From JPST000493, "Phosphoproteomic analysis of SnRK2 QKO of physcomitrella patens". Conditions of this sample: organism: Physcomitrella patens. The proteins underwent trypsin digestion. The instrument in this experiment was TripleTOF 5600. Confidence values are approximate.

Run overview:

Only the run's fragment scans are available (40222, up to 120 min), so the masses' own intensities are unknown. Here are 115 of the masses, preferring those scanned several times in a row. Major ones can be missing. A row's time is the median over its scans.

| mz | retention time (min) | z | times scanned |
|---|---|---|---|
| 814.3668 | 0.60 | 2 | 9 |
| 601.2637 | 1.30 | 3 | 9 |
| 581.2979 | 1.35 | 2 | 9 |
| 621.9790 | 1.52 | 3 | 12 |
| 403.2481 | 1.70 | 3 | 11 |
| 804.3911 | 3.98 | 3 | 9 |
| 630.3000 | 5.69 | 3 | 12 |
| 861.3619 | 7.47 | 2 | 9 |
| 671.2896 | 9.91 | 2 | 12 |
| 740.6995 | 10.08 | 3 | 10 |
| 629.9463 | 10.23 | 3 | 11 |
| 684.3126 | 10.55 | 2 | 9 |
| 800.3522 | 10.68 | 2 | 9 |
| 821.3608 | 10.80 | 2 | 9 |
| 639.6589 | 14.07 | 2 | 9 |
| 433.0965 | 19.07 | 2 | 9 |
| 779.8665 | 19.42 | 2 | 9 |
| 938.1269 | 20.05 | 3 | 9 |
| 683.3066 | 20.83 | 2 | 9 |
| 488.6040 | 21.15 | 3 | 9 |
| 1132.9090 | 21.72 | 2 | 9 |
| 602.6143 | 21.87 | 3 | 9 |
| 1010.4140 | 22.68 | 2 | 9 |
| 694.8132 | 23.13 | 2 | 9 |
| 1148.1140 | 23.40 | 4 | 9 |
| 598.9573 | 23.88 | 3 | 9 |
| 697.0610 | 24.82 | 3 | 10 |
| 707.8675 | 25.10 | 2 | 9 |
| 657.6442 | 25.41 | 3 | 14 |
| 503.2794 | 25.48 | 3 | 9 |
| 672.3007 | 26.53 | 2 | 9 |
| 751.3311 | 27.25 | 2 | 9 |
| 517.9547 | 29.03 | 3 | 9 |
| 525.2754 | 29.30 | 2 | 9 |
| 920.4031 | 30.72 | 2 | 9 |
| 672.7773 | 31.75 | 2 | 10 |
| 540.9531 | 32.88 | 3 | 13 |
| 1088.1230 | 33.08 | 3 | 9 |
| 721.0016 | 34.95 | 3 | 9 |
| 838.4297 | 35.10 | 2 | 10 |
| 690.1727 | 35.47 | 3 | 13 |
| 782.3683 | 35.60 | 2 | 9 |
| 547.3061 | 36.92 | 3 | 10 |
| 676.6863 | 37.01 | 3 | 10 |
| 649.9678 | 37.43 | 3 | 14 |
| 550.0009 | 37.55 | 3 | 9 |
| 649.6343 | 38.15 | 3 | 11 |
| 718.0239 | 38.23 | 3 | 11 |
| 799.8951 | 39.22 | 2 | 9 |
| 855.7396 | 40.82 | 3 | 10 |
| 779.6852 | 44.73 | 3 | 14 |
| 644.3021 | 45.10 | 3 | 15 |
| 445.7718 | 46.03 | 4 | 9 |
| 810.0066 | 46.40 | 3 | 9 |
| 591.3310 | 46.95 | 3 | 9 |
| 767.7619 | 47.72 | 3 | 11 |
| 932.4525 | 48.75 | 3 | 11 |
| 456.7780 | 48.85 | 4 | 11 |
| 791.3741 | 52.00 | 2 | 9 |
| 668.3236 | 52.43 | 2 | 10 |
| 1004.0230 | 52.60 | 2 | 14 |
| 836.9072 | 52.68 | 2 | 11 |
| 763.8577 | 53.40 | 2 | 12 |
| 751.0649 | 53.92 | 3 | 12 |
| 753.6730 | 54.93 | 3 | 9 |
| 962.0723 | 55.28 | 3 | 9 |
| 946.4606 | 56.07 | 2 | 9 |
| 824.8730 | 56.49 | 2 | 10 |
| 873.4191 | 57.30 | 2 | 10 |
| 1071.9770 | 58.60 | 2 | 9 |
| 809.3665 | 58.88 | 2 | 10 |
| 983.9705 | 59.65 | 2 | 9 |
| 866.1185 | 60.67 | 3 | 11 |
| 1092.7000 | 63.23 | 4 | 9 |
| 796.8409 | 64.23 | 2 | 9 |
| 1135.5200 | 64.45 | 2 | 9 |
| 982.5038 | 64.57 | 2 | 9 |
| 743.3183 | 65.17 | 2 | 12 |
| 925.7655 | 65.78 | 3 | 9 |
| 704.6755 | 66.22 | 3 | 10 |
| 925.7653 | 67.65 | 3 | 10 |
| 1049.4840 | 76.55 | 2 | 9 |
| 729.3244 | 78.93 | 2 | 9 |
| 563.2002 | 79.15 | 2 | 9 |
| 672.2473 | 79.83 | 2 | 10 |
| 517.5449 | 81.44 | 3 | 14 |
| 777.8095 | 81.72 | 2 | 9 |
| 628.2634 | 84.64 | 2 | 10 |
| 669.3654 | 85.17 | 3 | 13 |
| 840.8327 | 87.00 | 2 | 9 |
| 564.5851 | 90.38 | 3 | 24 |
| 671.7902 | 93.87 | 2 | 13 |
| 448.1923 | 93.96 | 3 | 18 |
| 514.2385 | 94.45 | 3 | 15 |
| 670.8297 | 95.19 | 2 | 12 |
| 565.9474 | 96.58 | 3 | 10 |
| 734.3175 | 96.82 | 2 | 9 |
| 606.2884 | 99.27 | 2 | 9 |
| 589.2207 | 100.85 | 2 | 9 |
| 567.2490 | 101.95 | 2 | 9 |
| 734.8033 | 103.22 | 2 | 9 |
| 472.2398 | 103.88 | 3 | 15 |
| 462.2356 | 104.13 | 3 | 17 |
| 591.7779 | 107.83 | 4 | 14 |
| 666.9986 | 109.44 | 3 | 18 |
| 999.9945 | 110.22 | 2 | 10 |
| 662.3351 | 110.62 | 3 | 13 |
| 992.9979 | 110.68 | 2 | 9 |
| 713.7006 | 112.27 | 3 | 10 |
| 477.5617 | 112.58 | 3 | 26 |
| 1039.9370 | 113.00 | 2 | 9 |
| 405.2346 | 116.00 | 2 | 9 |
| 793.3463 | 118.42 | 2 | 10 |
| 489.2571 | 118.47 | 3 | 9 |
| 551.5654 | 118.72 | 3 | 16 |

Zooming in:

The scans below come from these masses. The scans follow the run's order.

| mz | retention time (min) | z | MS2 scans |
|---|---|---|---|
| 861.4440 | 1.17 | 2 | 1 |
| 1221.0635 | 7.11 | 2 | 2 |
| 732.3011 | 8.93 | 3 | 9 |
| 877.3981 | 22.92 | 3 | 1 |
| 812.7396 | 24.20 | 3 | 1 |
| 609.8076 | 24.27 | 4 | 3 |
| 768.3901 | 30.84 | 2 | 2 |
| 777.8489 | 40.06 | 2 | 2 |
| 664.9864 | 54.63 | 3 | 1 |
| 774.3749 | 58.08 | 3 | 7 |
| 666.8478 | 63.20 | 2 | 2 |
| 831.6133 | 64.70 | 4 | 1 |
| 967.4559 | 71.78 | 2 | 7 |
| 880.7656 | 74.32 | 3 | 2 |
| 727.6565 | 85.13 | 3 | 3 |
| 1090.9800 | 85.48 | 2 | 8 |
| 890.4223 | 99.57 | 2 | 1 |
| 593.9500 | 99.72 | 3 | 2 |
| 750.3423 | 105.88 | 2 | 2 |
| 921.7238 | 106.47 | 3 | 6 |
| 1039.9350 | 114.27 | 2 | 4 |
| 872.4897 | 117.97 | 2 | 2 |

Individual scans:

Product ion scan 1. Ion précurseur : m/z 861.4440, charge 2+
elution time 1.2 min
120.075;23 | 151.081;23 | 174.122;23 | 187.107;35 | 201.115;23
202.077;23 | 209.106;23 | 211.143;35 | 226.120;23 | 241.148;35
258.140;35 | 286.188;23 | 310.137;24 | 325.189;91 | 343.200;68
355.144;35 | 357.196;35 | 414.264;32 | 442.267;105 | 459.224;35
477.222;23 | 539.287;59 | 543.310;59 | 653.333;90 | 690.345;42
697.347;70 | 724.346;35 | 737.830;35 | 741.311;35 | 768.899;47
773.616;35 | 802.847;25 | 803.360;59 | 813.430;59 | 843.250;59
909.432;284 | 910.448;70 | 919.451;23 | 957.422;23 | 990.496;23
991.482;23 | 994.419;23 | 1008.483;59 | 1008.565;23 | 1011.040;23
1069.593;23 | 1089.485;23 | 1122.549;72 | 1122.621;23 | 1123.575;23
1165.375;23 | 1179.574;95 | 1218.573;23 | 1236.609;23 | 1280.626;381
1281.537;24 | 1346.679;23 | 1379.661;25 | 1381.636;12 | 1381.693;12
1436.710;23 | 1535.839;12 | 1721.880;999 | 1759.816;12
Assignment: SVVGVTGNVGQANYSAAK (almost certain, 99%)
Assigned peaks: 1721.880 (parent), 1280.626 (y13), 909.432 (y9), 442.267 (b5), 1179.574 (y12), 325.189 (b4-H2O), 653.333 (y6), 1122.549 (y11), 697.347 (b8-NH3), 343.200 (b4), 539.287 (y5), 543.310 (b6), 690.345 (y14^2+), 187.107 (b2), 990.496 (y10-H2O), 991.482 (y10-NH3), 1346.679 (b14), 1436.710 (y15)

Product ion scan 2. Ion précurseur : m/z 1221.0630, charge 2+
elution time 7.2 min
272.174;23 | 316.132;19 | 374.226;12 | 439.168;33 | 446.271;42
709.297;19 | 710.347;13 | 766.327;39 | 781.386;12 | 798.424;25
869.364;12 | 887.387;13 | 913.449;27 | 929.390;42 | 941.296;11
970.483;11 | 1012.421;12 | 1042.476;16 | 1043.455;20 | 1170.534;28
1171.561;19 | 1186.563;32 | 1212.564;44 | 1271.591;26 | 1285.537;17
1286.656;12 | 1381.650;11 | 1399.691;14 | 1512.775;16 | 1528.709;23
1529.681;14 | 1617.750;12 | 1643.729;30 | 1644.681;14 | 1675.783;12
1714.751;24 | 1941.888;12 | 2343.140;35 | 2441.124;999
Assignment: WEIANLADGSVDGALYGGNVS(+79.97)PR (almost certain, 99%)
Assigned peaks: 2441.124 (parent), 1212.564 (parent-NH3^2+), 929.390 (y8), 766.327 (y7), 439.168 (y3), 1643.729 (y16), 1170.534 (y11), 913.449 (b8), 1271.591 (b12), 798.424 (b7), 1714.751 (y17), 1528.709 (y15), 272.174 (y2), 709.297 (y6), 316.132 (b2), 1285.537 (y12), 1042.476 (y9), 710.347 (b6-NH3), 781.386 (b7-NH3), 1286.656 (y13-H3PO4), 1675.783 (b16), 1941.888 (y19), 1381.650 (b14-H2O)

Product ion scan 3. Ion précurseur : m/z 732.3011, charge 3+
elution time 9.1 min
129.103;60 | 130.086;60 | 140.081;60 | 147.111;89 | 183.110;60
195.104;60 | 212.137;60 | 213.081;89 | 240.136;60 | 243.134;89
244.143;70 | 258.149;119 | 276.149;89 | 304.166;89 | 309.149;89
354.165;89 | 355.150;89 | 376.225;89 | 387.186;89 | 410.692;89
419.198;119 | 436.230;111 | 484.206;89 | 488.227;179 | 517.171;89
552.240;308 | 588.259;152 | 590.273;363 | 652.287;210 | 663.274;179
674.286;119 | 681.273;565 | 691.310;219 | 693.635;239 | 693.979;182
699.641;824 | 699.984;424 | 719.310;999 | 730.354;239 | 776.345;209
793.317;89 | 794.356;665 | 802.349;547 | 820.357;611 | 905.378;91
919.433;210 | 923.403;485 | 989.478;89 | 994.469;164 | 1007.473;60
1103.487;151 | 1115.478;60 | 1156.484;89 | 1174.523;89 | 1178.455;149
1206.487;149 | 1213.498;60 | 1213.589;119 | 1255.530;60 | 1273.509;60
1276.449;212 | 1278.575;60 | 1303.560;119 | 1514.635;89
Assignment: RFDNGETVS(+79.97)DAELEM(+15.99)EEK (almost certain, 99%)
Assigned peaks: 719.310 (b6), 699.641 (parent-H3PO4^3+), 794.356 (y6), 820.357 (b7), 681.273 (y5), 802.349 (b7-H2O), 923.403 (y7), 590.273 (b5), 552.240 (y4), 691.310 (a6), 1276.449 (y10), 652.287 (b12-H3PO4^2+), 919.433 (b8), 776.345 (y6-H2O), 663.274 (y5-H2O), 1103.487 (b10-H3PO4), 258.149 (y2-H2O), 419.198 (b3), 1303.560 (b12-H3PO4), 905.378 (y7-H2O), 147.111 (y1), 243.134 (EL internal), 387.186 (y3-H2O), 1174.523 (b11-H3PO4), 1514.635 (b13), 129.103 (y1-H2O), 130.086 (y1-NH3)

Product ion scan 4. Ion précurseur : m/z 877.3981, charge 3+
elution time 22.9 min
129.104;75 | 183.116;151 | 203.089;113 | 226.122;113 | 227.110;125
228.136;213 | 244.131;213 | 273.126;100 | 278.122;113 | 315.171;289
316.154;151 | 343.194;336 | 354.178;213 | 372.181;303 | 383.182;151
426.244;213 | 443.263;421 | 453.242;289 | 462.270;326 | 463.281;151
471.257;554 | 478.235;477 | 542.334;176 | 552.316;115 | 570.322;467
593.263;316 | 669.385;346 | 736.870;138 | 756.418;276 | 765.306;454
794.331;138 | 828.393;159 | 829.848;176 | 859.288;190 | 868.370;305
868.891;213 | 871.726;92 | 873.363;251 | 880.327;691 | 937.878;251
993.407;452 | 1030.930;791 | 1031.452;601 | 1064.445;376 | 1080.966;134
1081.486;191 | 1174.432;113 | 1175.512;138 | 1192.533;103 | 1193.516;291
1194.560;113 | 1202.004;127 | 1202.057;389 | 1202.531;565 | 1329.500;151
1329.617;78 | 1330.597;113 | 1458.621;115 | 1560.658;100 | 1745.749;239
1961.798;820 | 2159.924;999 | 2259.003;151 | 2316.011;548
Assignment: GAVSGVVVSESAEEHQALDGDDESSR (almost certain, 99%)
Assigned peaks: 2159.924 (y20), 1961.798 (y18), 1030.930 (y19^2+), 880.327 (y8), 471.257 (b6), 2316.011 (y22), 570.322 (b7), 765.306 (y7), 993.407 (y9), 443.263 (a6), 1064.445 (y10), 669.385 (b8), 593.263 (y5), 372.181 (b5), 1193.516 (y23-NH3^2+), 315.171 (b4), 453.242 (b6-H2O), 756.418 (b9), 873.363 (y16^2+), 937.878 (y17^2+), 1745.749 (y16), 228.136 (b3), 244.131 (VSG internal), 354.178 (b5-H2O), 829.848 (y15^2+), 2259.003 (y21), 794.331 (y14^2+), 552.316 (b7-H2O), 1458.621 (y13), 871.726 (parent-NH3^3+)

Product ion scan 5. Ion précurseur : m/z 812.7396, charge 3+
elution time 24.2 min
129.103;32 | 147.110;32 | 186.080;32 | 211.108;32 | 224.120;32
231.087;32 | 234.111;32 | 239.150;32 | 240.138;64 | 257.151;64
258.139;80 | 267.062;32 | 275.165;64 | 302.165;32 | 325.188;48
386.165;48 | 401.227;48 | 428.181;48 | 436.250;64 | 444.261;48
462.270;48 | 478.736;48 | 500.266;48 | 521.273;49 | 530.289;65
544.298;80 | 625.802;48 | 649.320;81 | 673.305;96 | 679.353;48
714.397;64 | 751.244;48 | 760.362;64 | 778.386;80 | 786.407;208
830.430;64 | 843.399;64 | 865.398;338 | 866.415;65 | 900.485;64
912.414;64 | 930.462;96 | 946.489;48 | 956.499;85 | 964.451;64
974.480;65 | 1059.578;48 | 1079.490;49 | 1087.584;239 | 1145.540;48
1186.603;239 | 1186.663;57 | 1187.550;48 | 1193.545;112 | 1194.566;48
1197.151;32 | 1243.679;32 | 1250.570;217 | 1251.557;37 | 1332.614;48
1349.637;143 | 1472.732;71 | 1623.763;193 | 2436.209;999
Assignment: RKDGSELSTIVGNDVSEQM(+15.99)VQK (almost certain, 99%)
Assigned peaks: 2436.209 (parent), 865.398 (y7), 1087.584 (b10), 1250.570 (y11), 786.407 (b7), 1349.637 (y12), 1193.545 (y10), 544.298 (b10^2+), 778.386 (y6), 1472.732 (b14), 974.480 (b9), 760.362 (y6-H2O), 1186.663 (b11), 521.273 (y4), 1079.490 (y9), 386.165 (VGND internal), 478.736 (b9-H2O^2+), 679.353 (b13^2+), 946.489 (a9), 1059.578 (a10), 1145.540 (b21^2+), 1332.614 (y12-NH3), 129.103 (y1-H2O), 147.110 (y1), 1243.679 (b12)

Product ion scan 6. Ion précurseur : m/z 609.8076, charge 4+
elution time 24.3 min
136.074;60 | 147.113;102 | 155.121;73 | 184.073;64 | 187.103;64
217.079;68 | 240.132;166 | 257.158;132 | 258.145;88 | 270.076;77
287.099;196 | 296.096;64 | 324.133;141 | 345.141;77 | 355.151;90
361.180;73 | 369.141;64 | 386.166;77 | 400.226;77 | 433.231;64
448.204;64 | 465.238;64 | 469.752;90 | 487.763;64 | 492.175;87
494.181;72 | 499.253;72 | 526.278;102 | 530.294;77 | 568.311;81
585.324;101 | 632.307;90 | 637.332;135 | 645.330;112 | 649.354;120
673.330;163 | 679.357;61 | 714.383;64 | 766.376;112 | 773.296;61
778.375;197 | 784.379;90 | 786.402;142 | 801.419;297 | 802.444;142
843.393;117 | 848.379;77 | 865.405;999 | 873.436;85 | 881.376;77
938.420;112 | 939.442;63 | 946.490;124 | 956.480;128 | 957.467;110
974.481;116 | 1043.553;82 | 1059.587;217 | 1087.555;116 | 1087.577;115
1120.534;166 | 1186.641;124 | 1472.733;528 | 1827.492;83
The same neutral mass as scan 5, in a different charge state and at about the same time. Recurring here: scan 5's b9, b10, b11, b13^2+, b14, y1, y6 and y7.
Assignment: RKDGSELSTIVGNDVSEQM(+15.99)VQK (almost certain, 99%)
Assigned peaks: 865.405 (y7), 1472.733 (b14), 778.375 (y6), 287.099 (GND internal), 673.330 (b6), 786.402 (b7), 257.158 (y2-H2O), 956.480 (b9-H2O), 946.490 (a9), 1186.641 (b11), 974.481 (b9), 1087.577 (b10), 645.330 (a6), 957.467 (b9-NH3), 526.278 (b5-H2O), 147.113 (y1), 632.307 (y5-NH3), 258.145 (y2-NH3), 492.175 (SEQM(+15.99) internal), 873.436 (b8), 400.226 (b3), 345.141 (SEQ internal), 386.166 (VGND internal), 848.379 (y7-NH3), 679.357 (b13^2+)

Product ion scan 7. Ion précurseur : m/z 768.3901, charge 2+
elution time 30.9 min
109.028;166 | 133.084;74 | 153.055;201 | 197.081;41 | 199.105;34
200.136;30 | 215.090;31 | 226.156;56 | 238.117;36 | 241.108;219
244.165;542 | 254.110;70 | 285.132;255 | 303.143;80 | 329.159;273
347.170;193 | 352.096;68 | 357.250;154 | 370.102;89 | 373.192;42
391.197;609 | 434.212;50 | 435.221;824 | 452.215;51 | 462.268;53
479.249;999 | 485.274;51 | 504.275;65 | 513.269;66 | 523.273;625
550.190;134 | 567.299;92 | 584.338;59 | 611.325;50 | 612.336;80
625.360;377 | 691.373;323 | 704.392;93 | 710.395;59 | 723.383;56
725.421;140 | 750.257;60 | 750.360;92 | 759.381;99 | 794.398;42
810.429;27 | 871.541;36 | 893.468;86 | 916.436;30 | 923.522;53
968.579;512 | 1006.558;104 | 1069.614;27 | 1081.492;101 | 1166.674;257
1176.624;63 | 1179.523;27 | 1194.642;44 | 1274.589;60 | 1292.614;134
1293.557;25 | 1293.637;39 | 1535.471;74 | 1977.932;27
Assignment: STT(+79.97)PTPTGSGLVIPK (more likely than not, 75%); else S(+79.97)TTPTPTGSGLVIPK (less likely, 20%)
Assigned peaks for the leading candidate: 244.165 (y2), 968.579 (y10), 625.360 (y13-H3PO4^2+), 1166.674 (y12), 357.250 (y3), 550.190 (b5-H2O), 1292.614 (b13), 759.381 (parent-H2O^2+), 370.102 (b3), 352.096 (b3-H2O), 513.269 (PTGSGL internal), 1274.589 (b13-H2O), 226.156 (y2-H2O), 1194.642 (b13-H3PO4), 871.541 (y9), 1179.523 (b12), 1069.614 (y11)

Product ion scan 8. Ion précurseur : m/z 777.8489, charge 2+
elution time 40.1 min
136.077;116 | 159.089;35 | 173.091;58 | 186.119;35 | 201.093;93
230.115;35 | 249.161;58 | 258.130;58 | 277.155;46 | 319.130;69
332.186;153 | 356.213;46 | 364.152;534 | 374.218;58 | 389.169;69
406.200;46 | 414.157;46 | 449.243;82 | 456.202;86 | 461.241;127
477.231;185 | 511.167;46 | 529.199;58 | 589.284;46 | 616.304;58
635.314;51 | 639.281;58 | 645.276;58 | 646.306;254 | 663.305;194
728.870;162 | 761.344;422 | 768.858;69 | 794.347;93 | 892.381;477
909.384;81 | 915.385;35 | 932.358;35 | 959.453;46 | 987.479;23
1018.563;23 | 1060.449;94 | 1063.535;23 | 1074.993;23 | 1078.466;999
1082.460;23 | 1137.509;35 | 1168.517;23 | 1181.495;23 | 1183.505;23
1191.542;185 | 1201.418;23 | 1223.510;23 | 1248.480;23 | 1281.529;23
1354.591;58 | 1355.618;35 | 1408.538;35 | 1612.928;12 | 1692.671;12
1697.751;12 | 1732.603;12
Assignment: AEYIWMDGQEGQK (almost certain, 99%)
Assigned peaks: 1078.466 (y9), 364.152 (b3), 892.381 (y8), 761.344 (y7), 646.306 (y6), 663.305 (b5), 1191.542 (y10), 477.231 (b4), 461.241 (y4), 136.077 (Imm-Y), 1060.449 (y9-H2O), 794.347 (b6), 909.384 (b7), 768.858 (parent-H2O^2+), 1354.591 (y11), 173.091 (a2), 249.161 (YI-CO internal), 635.314 (a5), 277.155 (YI internal), 589.284 (y5), 1223.510 (b10)

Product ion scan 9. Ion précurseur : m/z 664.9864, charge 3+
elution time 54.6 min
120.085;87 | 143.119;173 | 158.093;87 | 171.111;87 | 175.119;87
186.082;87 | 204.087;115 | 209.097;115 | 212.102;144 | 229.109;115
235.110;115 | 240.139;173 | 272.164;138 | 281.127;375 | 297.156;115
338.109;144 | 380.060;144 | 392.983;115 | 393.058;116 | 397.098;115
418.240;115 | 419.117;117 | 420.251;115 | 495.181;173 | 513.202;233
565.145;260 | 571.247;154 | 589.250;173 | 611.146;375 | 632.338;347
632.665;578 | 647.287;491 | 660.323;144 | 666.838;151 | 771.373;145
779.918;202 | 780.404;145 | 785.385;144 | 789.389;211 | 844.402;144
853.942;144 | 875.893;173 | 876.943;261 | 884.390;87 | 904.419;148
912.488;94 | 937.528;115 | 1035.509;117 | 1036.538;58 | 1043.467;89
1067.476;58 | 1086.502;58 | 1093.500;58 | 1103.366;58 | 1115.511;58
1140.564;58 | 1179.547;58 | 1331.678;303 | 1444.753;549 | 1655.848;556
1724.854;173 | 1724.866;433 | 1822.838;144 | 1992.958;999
Assignment: AVS(+79.97)PNLASIRDEAQNATR (less likely, 35%)
Assigned peaks: 1992.958 (parent), 1655.848 (y15), 1444.753 (y13), 1724.866 (y16-H3PO4), 632.338 (parent-H3PO4^3+), 1331.678 (y12), 789.389 (y7), 143.119 (a2), 904.419 (y8), 771.373 (y7-H2O), 338.109 (b3), 1822.838 (y16), 912.488 (y17-H3PO4^2+), 1043.467 (y9-NH3), 158.093 (y1-NH3), 171.111 (b2), 175.119 (y1)

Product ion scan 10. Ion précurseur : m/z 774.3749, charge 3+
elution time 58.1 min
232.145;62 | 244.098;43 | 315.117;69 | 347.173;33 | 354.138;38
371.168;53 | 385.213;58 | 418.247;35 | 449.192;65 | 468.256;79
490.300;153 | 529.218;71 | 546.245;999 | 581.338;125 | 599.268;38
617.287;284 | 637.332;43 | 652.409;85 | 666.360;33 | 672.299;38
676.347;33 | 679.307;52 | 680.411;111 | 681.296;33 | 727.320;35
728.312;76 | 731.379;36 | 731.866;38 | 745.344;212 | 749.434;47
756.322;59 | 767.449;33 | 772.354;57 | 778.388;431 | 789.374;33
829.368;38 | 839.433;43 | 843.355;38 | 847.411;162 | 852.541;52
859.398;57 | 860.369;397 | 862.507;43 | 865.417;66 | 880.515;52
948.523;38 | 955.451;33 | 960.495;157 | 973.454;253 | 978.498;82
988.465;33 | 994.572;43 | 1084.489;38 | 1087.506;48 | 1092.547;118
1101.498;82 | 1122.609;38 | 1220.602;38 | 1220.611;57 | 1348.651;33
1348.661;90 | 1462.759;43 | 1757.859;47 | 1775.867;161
Assignment: RVET(+79.97)LVSINQQLDQAPGC(+57.02)GR (almost certain, 99%)
Assigned peaks: 546.245 (y5), 778.388 (b6), 860.369 (y8), 617.287 (y6), 973.454 (y9), 745.344 (y7), 847.411 (b7-H2O), 1775.867 (b15), 960.495 (b8-H2O), 581.338 (b5-H3PO4), 1092.547 (b9), 680.411 (b6-H3PO4), 1348.661 (b11), 978.498 (b8), 1101.498 (y10), 468.256 (b4-H3PO4), 728.312 (y7-NH3), 529.218 (y5-NH3), 865.417 (b7), 449.192 (y4), 232.145 (y2), 385.213 (b3), 772.354 (y14^2+), 371.168 (NQQ internal), 679.307 (b5), 880.515 (b8-H3PO4), 1757.859 (b15-H2O), 994.572 (b9-H3PO4), 839.433 (b15-H3PO4^2+), 843.355 (y8-NH3), 1122.609 (b10-H3PO4), 1084.489 (y10-NH3), 1220.602 (b10), 672.299 (y12^2+), 731.379 (b12^2+), 955.451 (y9-H2O), 767.449 (b7-H3PO4)

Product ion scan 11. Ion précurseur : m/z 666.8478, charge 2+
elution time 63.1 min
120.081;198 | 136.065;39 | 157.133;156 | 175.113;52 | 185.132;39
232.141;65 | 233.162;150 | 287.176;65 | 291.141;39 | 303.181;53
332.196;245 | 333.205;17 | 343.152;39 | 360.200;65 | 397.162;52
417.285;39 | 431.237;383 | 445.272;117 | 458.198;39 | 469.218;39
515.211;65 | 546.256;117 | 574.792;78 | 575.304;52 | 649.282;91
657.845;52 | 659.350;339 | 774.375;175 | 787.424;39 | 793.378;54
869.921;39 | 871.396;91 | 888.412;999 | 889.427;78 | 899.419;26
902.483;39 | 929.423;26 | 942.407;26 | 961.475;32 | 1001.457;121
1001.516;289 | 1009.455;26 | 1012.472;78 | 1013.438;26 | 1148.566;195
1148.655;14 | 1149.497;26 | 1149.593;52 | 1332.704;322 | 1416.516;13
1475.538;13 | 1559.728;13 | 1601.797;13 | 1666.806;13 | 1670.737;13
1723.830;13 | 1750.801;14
Assignment: ALFINDLDAGAGR (almost certain, 99%)
Assigned peaks: 888.412 (y9), 431.237 (y5), 659.350 (y7), 1001.516 (y10), 332.196 (b3), 120.081 (Imm-F), 1148.566 (y11), 774.375 (y8), 157.133 (a2), 546.256 (y6), 871.396 (y9-NH3), 574.792 (y11^2+), 232.141 (y2), 360.200 (y4), 303.181 (y3), 657.845 (parent-H2O^2+), 185.132 (b2), 787.424 (b7)

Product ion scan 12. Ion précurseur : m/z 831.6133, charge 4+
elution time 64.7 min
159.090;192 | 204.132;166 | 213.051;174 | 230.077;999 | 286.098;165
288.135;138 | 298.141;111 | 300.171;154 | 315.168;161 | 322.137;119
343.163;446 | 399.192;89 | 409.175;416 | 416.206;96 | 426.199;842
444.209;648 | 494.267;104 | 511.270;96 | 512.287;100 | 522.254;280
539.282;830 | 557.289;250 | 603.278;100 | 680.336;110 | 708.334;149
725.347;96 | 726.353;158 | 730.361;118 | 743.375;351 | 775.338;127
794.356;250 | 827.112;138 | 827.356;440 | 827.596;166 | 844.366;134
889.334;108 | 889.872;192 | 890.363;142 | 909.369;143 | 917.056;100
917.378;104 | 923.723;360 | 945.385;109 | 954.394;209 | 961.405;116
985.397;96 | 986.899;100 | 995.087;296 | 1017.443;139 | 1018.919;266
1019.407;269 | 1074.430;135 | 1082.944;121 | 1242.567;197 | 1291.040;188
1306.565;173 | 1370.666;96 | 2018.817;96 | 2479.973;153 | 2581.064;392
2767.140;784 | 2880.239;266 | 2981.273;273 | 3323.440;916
Assignment: DNLTLWTSDLQEEGGDDQPKGDDM(+15.99)RGDDGK (almost certain, 99%)
Assigned peaks: 230.077 (b2), 3323.440 (parent), 426.199 (b4-H2O), 539.282 (b5-H2O), 2767.140 (y25), 444.209 (b4), 343.163 (b3), 827.356 (y23^3+), 2581.064 (y24), 743.375 (b6), 2981.273 (y27), 2880.239 (y26), 1018.919 (y19^2+), 557.289 (b5), 794.356 (y7), 954.394 (y18^2+), 159.090 (Imm-W), 889.872 (y17^2+), 1291.040 (y24^2+), 213.051 (b2-NH3), 1306.565 (y12), 204.132 (y2), 315.168 (a3), 726.353 (b6-NH3), 300.171 (LW internal), 2479.973 (y23), 909.369 (y8), 827.112 (parent-H2O^4+), 288.135 (WT internal), 1074.430 (y20-NH3^2+), 775.338 (y14^2+), 1082.944 (y20^2+), 945.385 (y18-H2O^2+), 2018.817 (y19-H2O)

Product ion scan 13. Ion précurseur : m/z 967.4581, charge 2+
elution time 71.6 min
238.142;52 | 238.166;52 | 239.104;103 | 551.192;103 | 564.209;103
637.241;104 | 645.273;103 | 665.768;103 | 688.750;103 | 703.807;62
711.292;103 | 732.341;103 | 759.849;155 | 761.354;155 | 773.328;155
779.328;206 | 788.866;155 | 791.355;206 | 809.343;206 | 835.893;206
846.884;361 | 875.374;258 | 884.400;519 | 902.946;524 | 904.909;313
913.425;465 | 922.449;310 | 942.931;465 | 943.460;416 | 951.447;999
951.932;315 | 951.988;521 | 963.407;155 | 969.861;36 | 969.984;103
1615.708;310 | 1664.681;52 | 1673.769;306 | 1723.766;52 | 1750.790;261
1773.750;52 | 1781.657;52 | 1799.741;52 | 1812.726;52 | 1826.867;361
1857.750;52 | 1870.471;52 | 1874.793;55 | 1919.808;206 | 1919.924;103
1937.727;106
Assignment: no reliable match

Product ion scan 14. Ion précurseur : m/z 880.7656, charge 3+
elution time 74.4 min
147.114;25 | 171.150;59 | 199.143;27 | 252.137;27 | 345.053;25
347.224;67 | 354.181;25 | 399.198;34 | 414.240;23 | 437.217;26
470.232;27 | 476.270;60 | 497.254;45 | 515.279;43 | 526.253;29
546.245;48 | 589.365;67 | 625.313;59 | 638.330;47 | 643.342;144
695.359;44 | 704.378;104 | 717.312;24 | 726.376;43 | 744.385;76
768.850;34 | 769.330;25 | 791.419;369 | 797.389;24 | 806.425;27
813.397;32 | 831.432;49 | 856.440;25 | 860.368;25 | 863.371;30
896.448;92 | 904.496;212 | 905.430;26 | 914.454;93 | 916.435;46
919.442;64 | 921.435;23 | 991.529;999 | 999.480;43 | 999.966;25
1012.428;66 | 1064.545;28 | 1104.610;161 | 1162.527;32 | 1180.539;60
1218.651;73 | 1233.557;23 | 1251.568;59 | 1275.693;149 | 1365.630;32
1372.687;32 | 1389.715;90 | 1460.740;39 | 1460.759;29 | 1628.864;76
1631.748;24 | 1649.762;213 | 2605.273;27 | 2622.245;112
Assignment: VVSQTQTST(+79.97)PAANGNISLSDLETVK (almost certain, 98%)
Assigned peaks: 991.529 (y9), 791.419 (y7), 1649.762 (b16), 904.496 (y8), 1104.610 (y10), 1275.693 (y12), 643.342 (b6), 704.378 (y6), 914.454 (b9-H3PO4), 896.448 (y17-H2O^2+), 1389.715 (y13), 744.385 (b7), 1628.864 (y16), 1218.651 (y11), 589.365 (y5), 347.224 (y3), 1012.428 (b9), 1180.539 (b11), 476.270 (y4), 171.150 (a2), 1251.568 (b12), 831.432 (b8), 695.359 (y13^2+), 726.376 (b7-H2O), 999.480 (y19^2+), 515.279 (b5), 399.198 (NGNI internal), 1365.630 (b13), 813.397 (b8-H2O), 1162.527 (b11-H2O), 1372.687 (y13-NH3), 1460.759 (y14), 199.143 (b2), 806.425 (y16-NH3^2+), 905.430 (y17^2+), 147.114 (y1), 856.440 (y17-H3PO4^2+), 1631.748 (b16-H2O), 414.240 (b4), 1233.557 (b12-H2O)

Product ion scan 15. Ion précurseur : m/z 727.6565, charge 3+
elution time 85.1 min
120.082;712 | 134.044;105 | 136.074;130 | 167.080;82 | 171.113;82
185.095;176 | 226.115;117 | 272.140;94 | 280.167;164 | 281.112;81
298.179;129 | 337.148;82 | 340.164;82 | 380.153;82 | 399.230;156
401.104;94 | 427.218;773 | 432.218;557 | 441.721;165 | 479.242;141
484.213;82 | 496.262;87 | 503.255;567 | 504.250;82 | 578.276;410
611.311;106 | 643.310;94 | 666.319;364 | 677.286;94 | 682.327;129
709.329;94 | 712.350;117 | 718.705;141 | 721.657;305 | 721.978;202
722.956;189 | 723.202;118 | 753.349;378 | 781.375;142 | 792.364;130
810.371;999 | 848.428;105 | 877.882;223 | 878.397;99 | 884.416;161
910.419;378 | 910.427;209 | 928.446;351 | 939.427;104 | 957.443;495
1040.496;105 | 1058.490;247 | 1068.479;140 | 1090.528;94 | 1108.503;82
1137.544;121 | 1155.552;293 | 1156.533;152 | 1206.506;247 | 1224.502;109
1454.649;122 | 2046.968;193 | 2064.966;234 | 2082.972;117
Assignment: PSLEPSTS(+79.97)FPTFGSYAGNNK (highly likely, 95%)
Assigned peaks: 810.371 (y8), 427.218 (b4), 120.082 (Imm-F), 503.255 (y5), 432.218 (y4), 957.443 (y9), 578.276 (y11^2+), 753.349 (y7), 666.319 (y6), 928.446 (b9-H3PO4), 721.657 (parent-H2O^3+), 1155.552 (y11), 1058.490 (y10), 1206.506 (b11-H2O), 877.882 (y16^2+), 721.978 (parent-NH3^3+), 185.095 (b2), 280.167 (b3-H2O), 781.375 (b8-H3PO4), 136.074 (Imm-Y), 792.364 (y8-H2O), 298.179 (b3), 1137.544 (y11-H2O), 712.350 (b7), 1224.502 (b11), 611.311 (b6), 1040.496 (y10-H2O), 939.427 (y9-H2O), 167.080 (b2-H2O)

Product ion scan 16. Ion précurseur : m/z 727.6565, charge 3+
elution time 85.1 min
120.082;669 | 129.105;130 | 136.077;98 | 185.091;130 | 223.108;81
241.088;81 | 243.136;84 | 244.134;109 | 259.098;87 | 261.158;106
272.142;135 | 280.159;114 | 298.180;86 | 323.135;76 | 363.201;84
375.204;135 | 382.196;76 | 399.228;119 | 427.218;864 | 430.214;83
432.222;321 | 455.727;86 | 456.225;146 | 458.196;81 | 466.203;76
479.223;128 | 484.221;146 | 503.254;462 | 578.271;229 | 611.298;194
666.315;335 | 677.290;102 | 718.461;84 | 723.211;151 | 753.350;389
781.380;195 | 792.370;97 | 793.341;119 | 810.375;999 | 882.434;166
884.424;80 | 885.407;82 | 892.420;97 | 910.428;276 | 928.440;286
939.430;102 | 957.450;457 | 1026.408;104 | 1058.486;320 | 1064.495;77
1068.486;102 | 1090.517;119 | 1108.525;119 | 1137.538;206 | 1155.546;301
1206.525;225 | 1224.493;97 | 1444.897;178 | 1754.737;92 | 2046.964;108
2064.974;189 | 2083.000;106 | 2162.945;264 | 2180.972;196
Assignment: PSLEPSTS(+79.97)FPTFGSYAGNNK (about even, 50%); else PSLEPST(+79.97)SFPTFGSYAGNNK (about even, 40%); else PSLEPS(+79.97)TSFPTFGSYAGNNK (less likely, 5%)
Assigned peaks for the leading candidate: 810.375 (y8), 427.218 (b4), 120.082 (Imm-F), 503.254 (y5), 957.450 (y9), 753.350 (y7), 666.315 (y6), 432.222 (y4), 1058.486 (y10), 1155.546 (y11), 928.440 (b9-H3PO4), 578.271 (y11^2+), 1206.525 (b11-H2O), 1137.538 (y11-H2O), 781.380 (b8-H3PO4), 611.298 (b6), 375.204 (y3), 185.091 (b2), 479.223 (y9^2+), 793.341 (y8-NH3), 244.134 (y2-NH3), 261.158 (y2), 1026.408 (b9), 939.430 (y9-H2O), 136.077 (Imm-Y), 792.370 (y8-H2O), 1754.737 (y16), 298.180 (b3), 243.136 (LE internal)

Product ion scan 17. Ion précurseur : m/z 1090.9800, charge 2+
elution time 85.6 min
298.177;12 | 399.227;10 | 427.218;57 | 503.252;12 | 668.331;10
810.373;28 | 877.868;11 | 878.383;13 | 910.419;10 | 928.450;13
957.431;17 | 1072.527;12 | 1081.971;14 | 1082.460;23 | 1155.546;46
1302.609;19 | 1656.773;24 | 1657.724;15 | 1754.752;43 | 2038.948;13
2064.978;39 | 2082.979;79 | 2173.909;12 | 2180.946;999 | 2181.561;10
Assignment: PSLEPSTS(+79.97)FPTFGSYAGNNK (about even, 40%); else PSLEPS(+79.97)TSFPTFGSYAGNNK (less likely, 35%); else PSLEPST(+79.97)SFPTFGSYAGNNK (less likely, 15%)
Assigned peaks for the leading candidate: 2180.946 (parent), 427.218 (b4), 1155.546 (y11), 1754.752 (y16), 810.373 (y8), 1656.773 (y16-H3PO4), 1082.460 (parent-NH3^2+), 1302.609 (y12), 957.431 (y9), 1081.971 (parent-H2O^2+), 928.450 (b9-H3PO4), 298.177 (b3), 503.252 (y5), 877.868 (y16^2+)

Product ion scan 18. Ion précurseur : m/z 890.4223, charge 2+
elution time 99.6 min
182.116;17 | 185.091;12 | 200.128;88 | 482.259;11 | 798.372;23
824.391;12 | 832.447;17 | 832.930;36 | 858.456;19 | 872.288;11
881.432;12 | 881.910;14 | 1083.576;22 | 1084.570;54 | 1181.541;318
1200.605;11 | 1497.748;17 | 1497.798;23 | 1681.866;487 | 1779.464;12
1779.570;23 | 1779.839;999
Assignment: SPPSIVNESSGQVS(+79.97)RR (less likely, 25%); else SPPSIVNESS(+79.97)GQVSRR (less likely, 15%); else SPPSIVNES(+79.97)SGQVSRR (less likely, 15%)
Assigned peaks for the leading candidate: 1779.839 (parent), 798.372 (y14^2+), 1497.798 (y14-H3PO4), 858.456 (y8-H3PO4), 881.910 (parent-NH3^2+), 185.091 (b2), 881.432 (parent-H2O^2+), 482.259 (b5), 1200.605 (y11-H3PO4)

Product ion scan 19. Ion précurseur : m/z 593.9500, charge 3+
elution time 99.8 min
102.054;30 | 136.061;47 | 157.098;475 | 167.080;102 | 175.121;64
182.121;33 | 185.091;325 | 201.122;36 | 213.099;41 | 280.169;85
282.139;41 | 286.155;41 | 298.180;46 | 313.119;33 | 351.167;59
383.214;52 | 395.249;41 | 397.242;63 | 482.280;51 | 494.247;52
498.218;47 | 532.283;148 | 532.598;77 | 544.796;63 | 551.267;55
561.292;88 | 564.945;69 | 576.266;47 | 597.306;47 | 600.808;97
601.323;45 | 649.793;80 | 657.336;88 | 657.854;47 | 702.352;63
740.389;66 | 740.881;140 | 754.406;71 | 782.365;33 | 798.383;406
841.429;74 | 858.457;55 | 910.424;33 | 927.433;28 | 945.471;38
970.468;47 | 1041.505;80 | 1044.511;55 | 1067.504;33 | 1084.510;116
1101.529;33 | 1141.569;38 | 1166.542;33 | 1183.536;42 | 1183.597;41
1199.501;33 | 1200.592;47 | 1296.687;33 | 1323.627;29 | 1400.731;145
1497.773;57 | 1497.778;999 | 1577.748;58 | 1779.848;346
Assignment: SPPSIVNESSGQVS(+79.97)RR (highly likely, 90%)
Assigned peaks: 1497.778 (y14-H3PO4), 157.098 (a2), 798.383 (y14^2+), 185.091 (b2), 1400.731 (y13-H3PO4), 167.080 (b2-H2O), 600.808 (y11-H3PO4^2+), 561.292 (parent-H3PO4^3+), 649.793 (y11^2+), 175.121 (y1), 397.242 (PSIV internal), 351.167 (b4-H2O), 1577.748 (y14-H2O), 551.267 (y10-H3PO4^2+), 858.457 (y8-H3PO4), 494.247 (y9-H3PO4^2+), 498.218 (y3), 1200.592 (y11-H3PO4), 1183.536 (b12), 201.122 (SI internal), 782.365 (y6), 1101.529 (y10-H3PO4), 1166.542 (b12-NH3), 1199.501 (y10), 102.054 (Imm-E)

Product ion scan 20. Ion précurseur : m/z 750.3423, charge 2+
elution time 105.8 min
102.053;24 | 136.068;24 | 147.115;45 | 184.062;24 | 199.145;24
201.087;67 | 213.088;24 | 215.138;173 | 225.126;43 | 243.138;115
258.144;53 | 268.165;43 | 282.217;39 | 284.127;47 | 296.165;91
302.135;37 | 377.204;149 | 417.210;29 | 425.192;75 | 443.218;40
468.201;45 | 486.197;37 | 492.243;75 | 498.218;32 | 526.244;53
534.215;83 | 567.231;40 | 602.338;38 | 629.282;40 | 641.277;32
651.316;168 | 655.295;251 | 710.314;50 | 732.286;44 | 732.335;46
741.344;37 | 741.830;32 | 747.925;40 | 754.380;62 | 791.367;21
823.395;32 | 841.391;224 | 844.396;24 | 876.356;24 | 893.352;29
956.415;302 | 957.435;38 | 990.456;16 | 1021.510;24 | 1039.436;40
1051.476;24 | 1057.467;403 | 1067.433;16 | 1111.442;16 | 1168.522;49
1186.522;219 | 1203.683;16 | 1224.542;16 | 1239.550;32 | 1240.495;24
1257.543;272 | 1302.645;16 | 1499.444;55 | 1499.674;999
Assignment: ELAETDSVYDTEK (almost certain, 99%)
Assigned peaks: 1499.674 (parent), 1057.467 (y9), 956.415 (y8), 1257.543 (y11), 655.295 (y5), 841.391 (y7), 1186.522 (y10), 215.138 (a2), 377.204 (y3), 243.138 (b2), 296.165 (b3-H2O), 201.087 (AE internal), 258.144 (y2-H2O), 526.244 (b5-H2O), 1168.522 (y10-H2O), 284.127 (AET-H2O internal), 147.115 (y1), 225.126 (b2-H2O), 443.218 (b4), 629.282 (y11^2+), 302.135 (AET internal), 741.344 (parent-H2O^2+), 641.277 (b6-H2O), 741.830 (parent-NH3^2+), 823.395 (y7-H2O), 1239.550 (y11-H2O), 102.053 (a1), 990.456 (b9-H2O), 1224.542 (b11)

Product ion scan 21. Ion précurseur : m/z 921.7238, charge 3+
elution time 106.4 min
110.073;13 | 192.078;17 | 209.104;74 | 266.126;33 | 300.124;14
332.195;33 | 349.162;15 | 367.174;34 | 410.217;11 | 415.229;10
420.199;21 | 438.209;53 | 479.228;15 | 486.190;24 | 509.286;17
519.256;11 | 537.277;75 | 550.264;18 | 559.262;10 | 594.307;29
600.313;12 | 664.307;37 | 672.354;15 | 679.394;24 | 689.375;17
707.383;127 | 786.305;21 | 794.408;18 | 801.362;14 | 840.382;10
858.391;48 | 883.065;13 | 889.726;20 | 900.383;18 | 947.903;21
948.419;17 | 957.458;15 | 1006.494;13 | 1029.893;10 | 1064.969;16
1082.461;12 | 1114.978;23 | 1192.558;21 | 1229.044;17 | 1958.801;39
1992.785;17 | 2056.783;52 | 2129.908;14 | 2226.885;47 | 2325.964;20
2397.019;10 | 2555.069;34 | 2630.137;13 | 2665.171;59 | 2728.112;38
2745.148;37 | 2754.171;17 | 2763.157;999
Assignment: AHGTAVGLPSDADM(+15.99)GNS(+79.97)EVGHNAM(+15.99)GAGK (almost certain, 99%)
Assigned peaks: 2763.157 (parent), 707.383 (b8), 537.277 (b6), 209.104 (b2), 438.209 (b5), 2056.783 (y20), 858.391 (y9), 2226.885 (y22), 1958.801 (y20-H3PO4), 664.307 (y7), 367.174 (b4), 2555.069 (y26), 266.126 (b3), 332.195 (y4), 594.307 (b7), 679.394 (a8), 786.305 (y15^2+), 420.199 (b5-H2O), 1192.558 (b13), 2325.964 (y23), 550.264 (y6), 689.375 (b8-H2O), 509.286 (a6), 1229.044 (y26-H3PO4^2+), 1992.785 (y20-CH4SO), 1064.969 (y22-H3PO4^2+), 957.458 (y10), 479.228 (y5), 349.162 (b4-H2O), 801.362 (y8), 110.073 (Imm-H), 1006.494 (b11), 600.313 (y7-CH4SO), 410.217 (a5), 2397.019 (y24), 415.229 (y5-CH4SO)

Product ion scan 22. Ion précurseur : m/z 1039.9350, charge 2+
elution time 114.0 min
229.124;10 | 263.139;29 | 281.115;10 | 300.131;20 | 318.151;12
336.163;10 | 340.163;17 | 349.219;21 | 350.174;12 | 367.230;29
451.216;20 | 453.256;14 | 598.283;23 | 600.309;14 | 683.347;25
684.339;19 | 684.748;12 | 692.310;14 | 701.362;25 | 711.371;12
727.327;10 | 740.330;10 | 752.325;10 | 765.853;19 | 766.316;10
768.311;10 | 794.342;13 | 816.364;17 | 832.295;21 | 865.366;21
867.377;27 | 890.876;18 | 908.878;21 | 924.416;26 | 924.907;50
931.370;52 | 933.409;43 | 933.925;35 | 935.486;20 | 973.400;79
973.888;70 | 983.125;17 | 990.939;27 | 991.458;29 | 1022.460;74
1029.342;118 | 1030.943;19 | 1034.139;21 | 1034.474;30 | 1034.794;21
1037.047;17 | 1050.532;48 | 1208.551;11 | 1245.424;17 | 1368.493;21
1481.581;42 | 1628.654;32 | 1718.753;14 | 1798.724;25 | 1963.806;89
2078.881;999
Assignment: S(+79.97)YSNM(+15.99)HNVPNQLFTSFP (more likely than not, 70%); else SYS(+79.97)NM(+15.99)HNVPNQLFTSFP (less likely, 25%)
Assigned peaks for the leading candidate: 1029.342 (b8), 1963.806 (b16), 973.400 (b16-H2O^2+), 973.888 (b16-NH3^2+), 931.370 (b8-H3PO4), 1050.532 (y9), 933.409 (b16-H3PO4^2+), 1481.581 (b12), 1628.654 (b13), 263.139 (y2), 990.939 (parent-H3PO4^2+), 1798.724 (b15-H2O), 701.362 (PNQLFT internal), 598.283 (y5), 832.295 (b7-H3PO4), 865.366 (b14^2+), 908.878 (b15^2+), 1368.493 (b11), 451.216 (y4), 765.853 (b13-H3PO4^2+), 1030.943 (parent-H2O^2+), 340.163 (PNQ internal), 816.364 (b14-H3PO4^2+), 692.310 (b12-H3PO4^2+), 1718.753 (b15-H3PO4), 350.174 (y3), 684.748 (b11^2+), 711.371 (y6)

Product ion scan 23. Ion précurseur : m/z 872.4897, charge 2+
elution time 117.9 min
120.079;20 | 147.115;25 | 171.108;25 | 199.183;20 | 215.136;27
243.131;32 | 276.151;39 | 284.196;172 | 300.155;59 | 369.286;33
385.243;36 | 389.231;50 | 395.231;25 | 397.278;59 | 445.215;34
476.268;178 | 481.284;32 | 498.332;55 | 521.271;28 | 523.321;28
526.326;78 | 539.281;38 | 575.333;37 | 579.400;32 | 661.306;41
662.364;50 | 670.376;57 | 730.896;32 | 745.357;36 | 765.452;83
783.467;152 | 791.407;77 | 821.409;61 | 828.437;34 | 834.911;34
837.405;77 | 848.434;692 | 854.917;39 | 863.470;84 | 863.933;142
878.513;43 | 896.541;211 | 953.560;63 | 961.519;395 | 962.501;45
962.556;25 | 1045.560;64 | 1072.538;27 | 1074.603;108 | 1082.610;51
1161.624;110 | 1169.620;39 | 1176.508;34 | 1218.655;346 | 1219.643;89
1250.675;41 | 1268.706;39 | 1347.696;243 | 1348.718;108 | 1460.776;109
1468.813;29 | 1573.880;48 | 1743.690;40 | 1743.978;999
Assignment: GILLEGSLLGESVSLEK (almost certain, 99%)
Assigned peaks: 1743.978 (parent), 848.434 (y8), 961.519 (y9), 1218.655 (y12), 1347.696 (y13), 896.541 (b9), 476.268 (y4), 284.196 (b3), 783.467 (b8), 1161.624 (y11), 1460.776 (y14), 1074.603 (y10), 863.470 (parent-H2O^2+), 765.452 (b8-H2O), 526.326 (b5), 791.407 (y7), 953.560 (b10), 300.155 (LEG internal), 397.278 (b4), 670.376 (b7), 1082.610 (b11), 662.364 (y6), 1573.880 (y15), 1250.675 (b13-H2O), 1169.620 (b12), 1268.706 (b13), 276.151 (y2), 575.333 (y5), 369.286 (a4), 243.131 (LE internal), 730.896 (y14^2+), 1468.813 (b15), 147.115 (y1)

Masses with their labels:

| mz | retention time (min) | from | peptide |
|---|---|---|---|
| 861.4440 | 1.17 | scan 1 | SVVGVTGNVGQANYSAAK |
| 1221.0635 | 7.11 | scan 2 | WEIANLADGSVDGALYGGNVS(+79.97)PR |
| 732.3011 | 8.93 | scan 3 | RFDNGETVS(+79.97)DAELEM(+15.99)EEK |
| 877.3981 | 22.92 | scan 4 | GAVSGVVVSESAEEHQALDGDDESSR |
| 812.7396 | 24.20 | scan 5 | RKDGSELSTIVGNDVSEQM(+15.99)VQK |
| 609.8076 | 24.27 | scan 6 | RKDGSELSTIVGNDVSEQM(+15.99)VQK |
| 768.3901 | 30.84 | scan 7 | STT(+79.97)PTPTGSGLVIPK (site uncertain) |
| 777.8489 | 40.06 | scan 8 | AEYIWMDGQEGQK |
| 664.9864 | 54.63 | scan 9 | AVS(+79.97)PNLASIRDEAQNATR (only a guess) |
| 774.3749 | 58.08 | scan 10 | RVET(+79.97)LVSINQQLDQAPGC(+57.02)GR |
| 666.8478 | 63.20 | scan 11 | ALFINDLDAGAGR |
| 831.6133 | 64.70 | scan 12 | DNLTLWTSDLQEEGGDDQPKGDDM(+15.99)RGDDGK |
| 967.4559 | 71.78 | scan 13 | unassigned |
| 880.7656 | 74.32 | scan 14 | VVSQTQTST(+79.97)PAANGNISLSDLETVK |
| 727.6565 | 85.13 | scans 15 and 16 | PSLEPSTS(+79.97)FPTFGSYAGNNK |
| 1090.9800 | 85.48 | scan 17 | PSLEPSTS(+79.97)FPTFGSYAGNNK (site uncertain) |
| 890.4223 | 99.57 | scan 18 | SPPSIVNESSGQVS(+79.97)RR (only a guess) |
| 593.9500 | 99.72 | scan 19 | SPPSIVNESSGQVS(+79.97)RR |
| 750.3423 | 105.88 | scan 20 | ELAETDSVYDTEK |
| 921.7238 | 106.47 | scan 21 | AHGTAVGLPSDADM(+15.99)GNS(+79.97)EVGHNAM(+15.99)GAGK |
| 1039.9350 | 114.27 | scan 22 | S(+79.97)YSNM(+15.99)HNVPNQLFTSFP (site uncertain) |
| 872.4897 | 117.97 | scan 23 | GILLEGSLLGESVSLEK |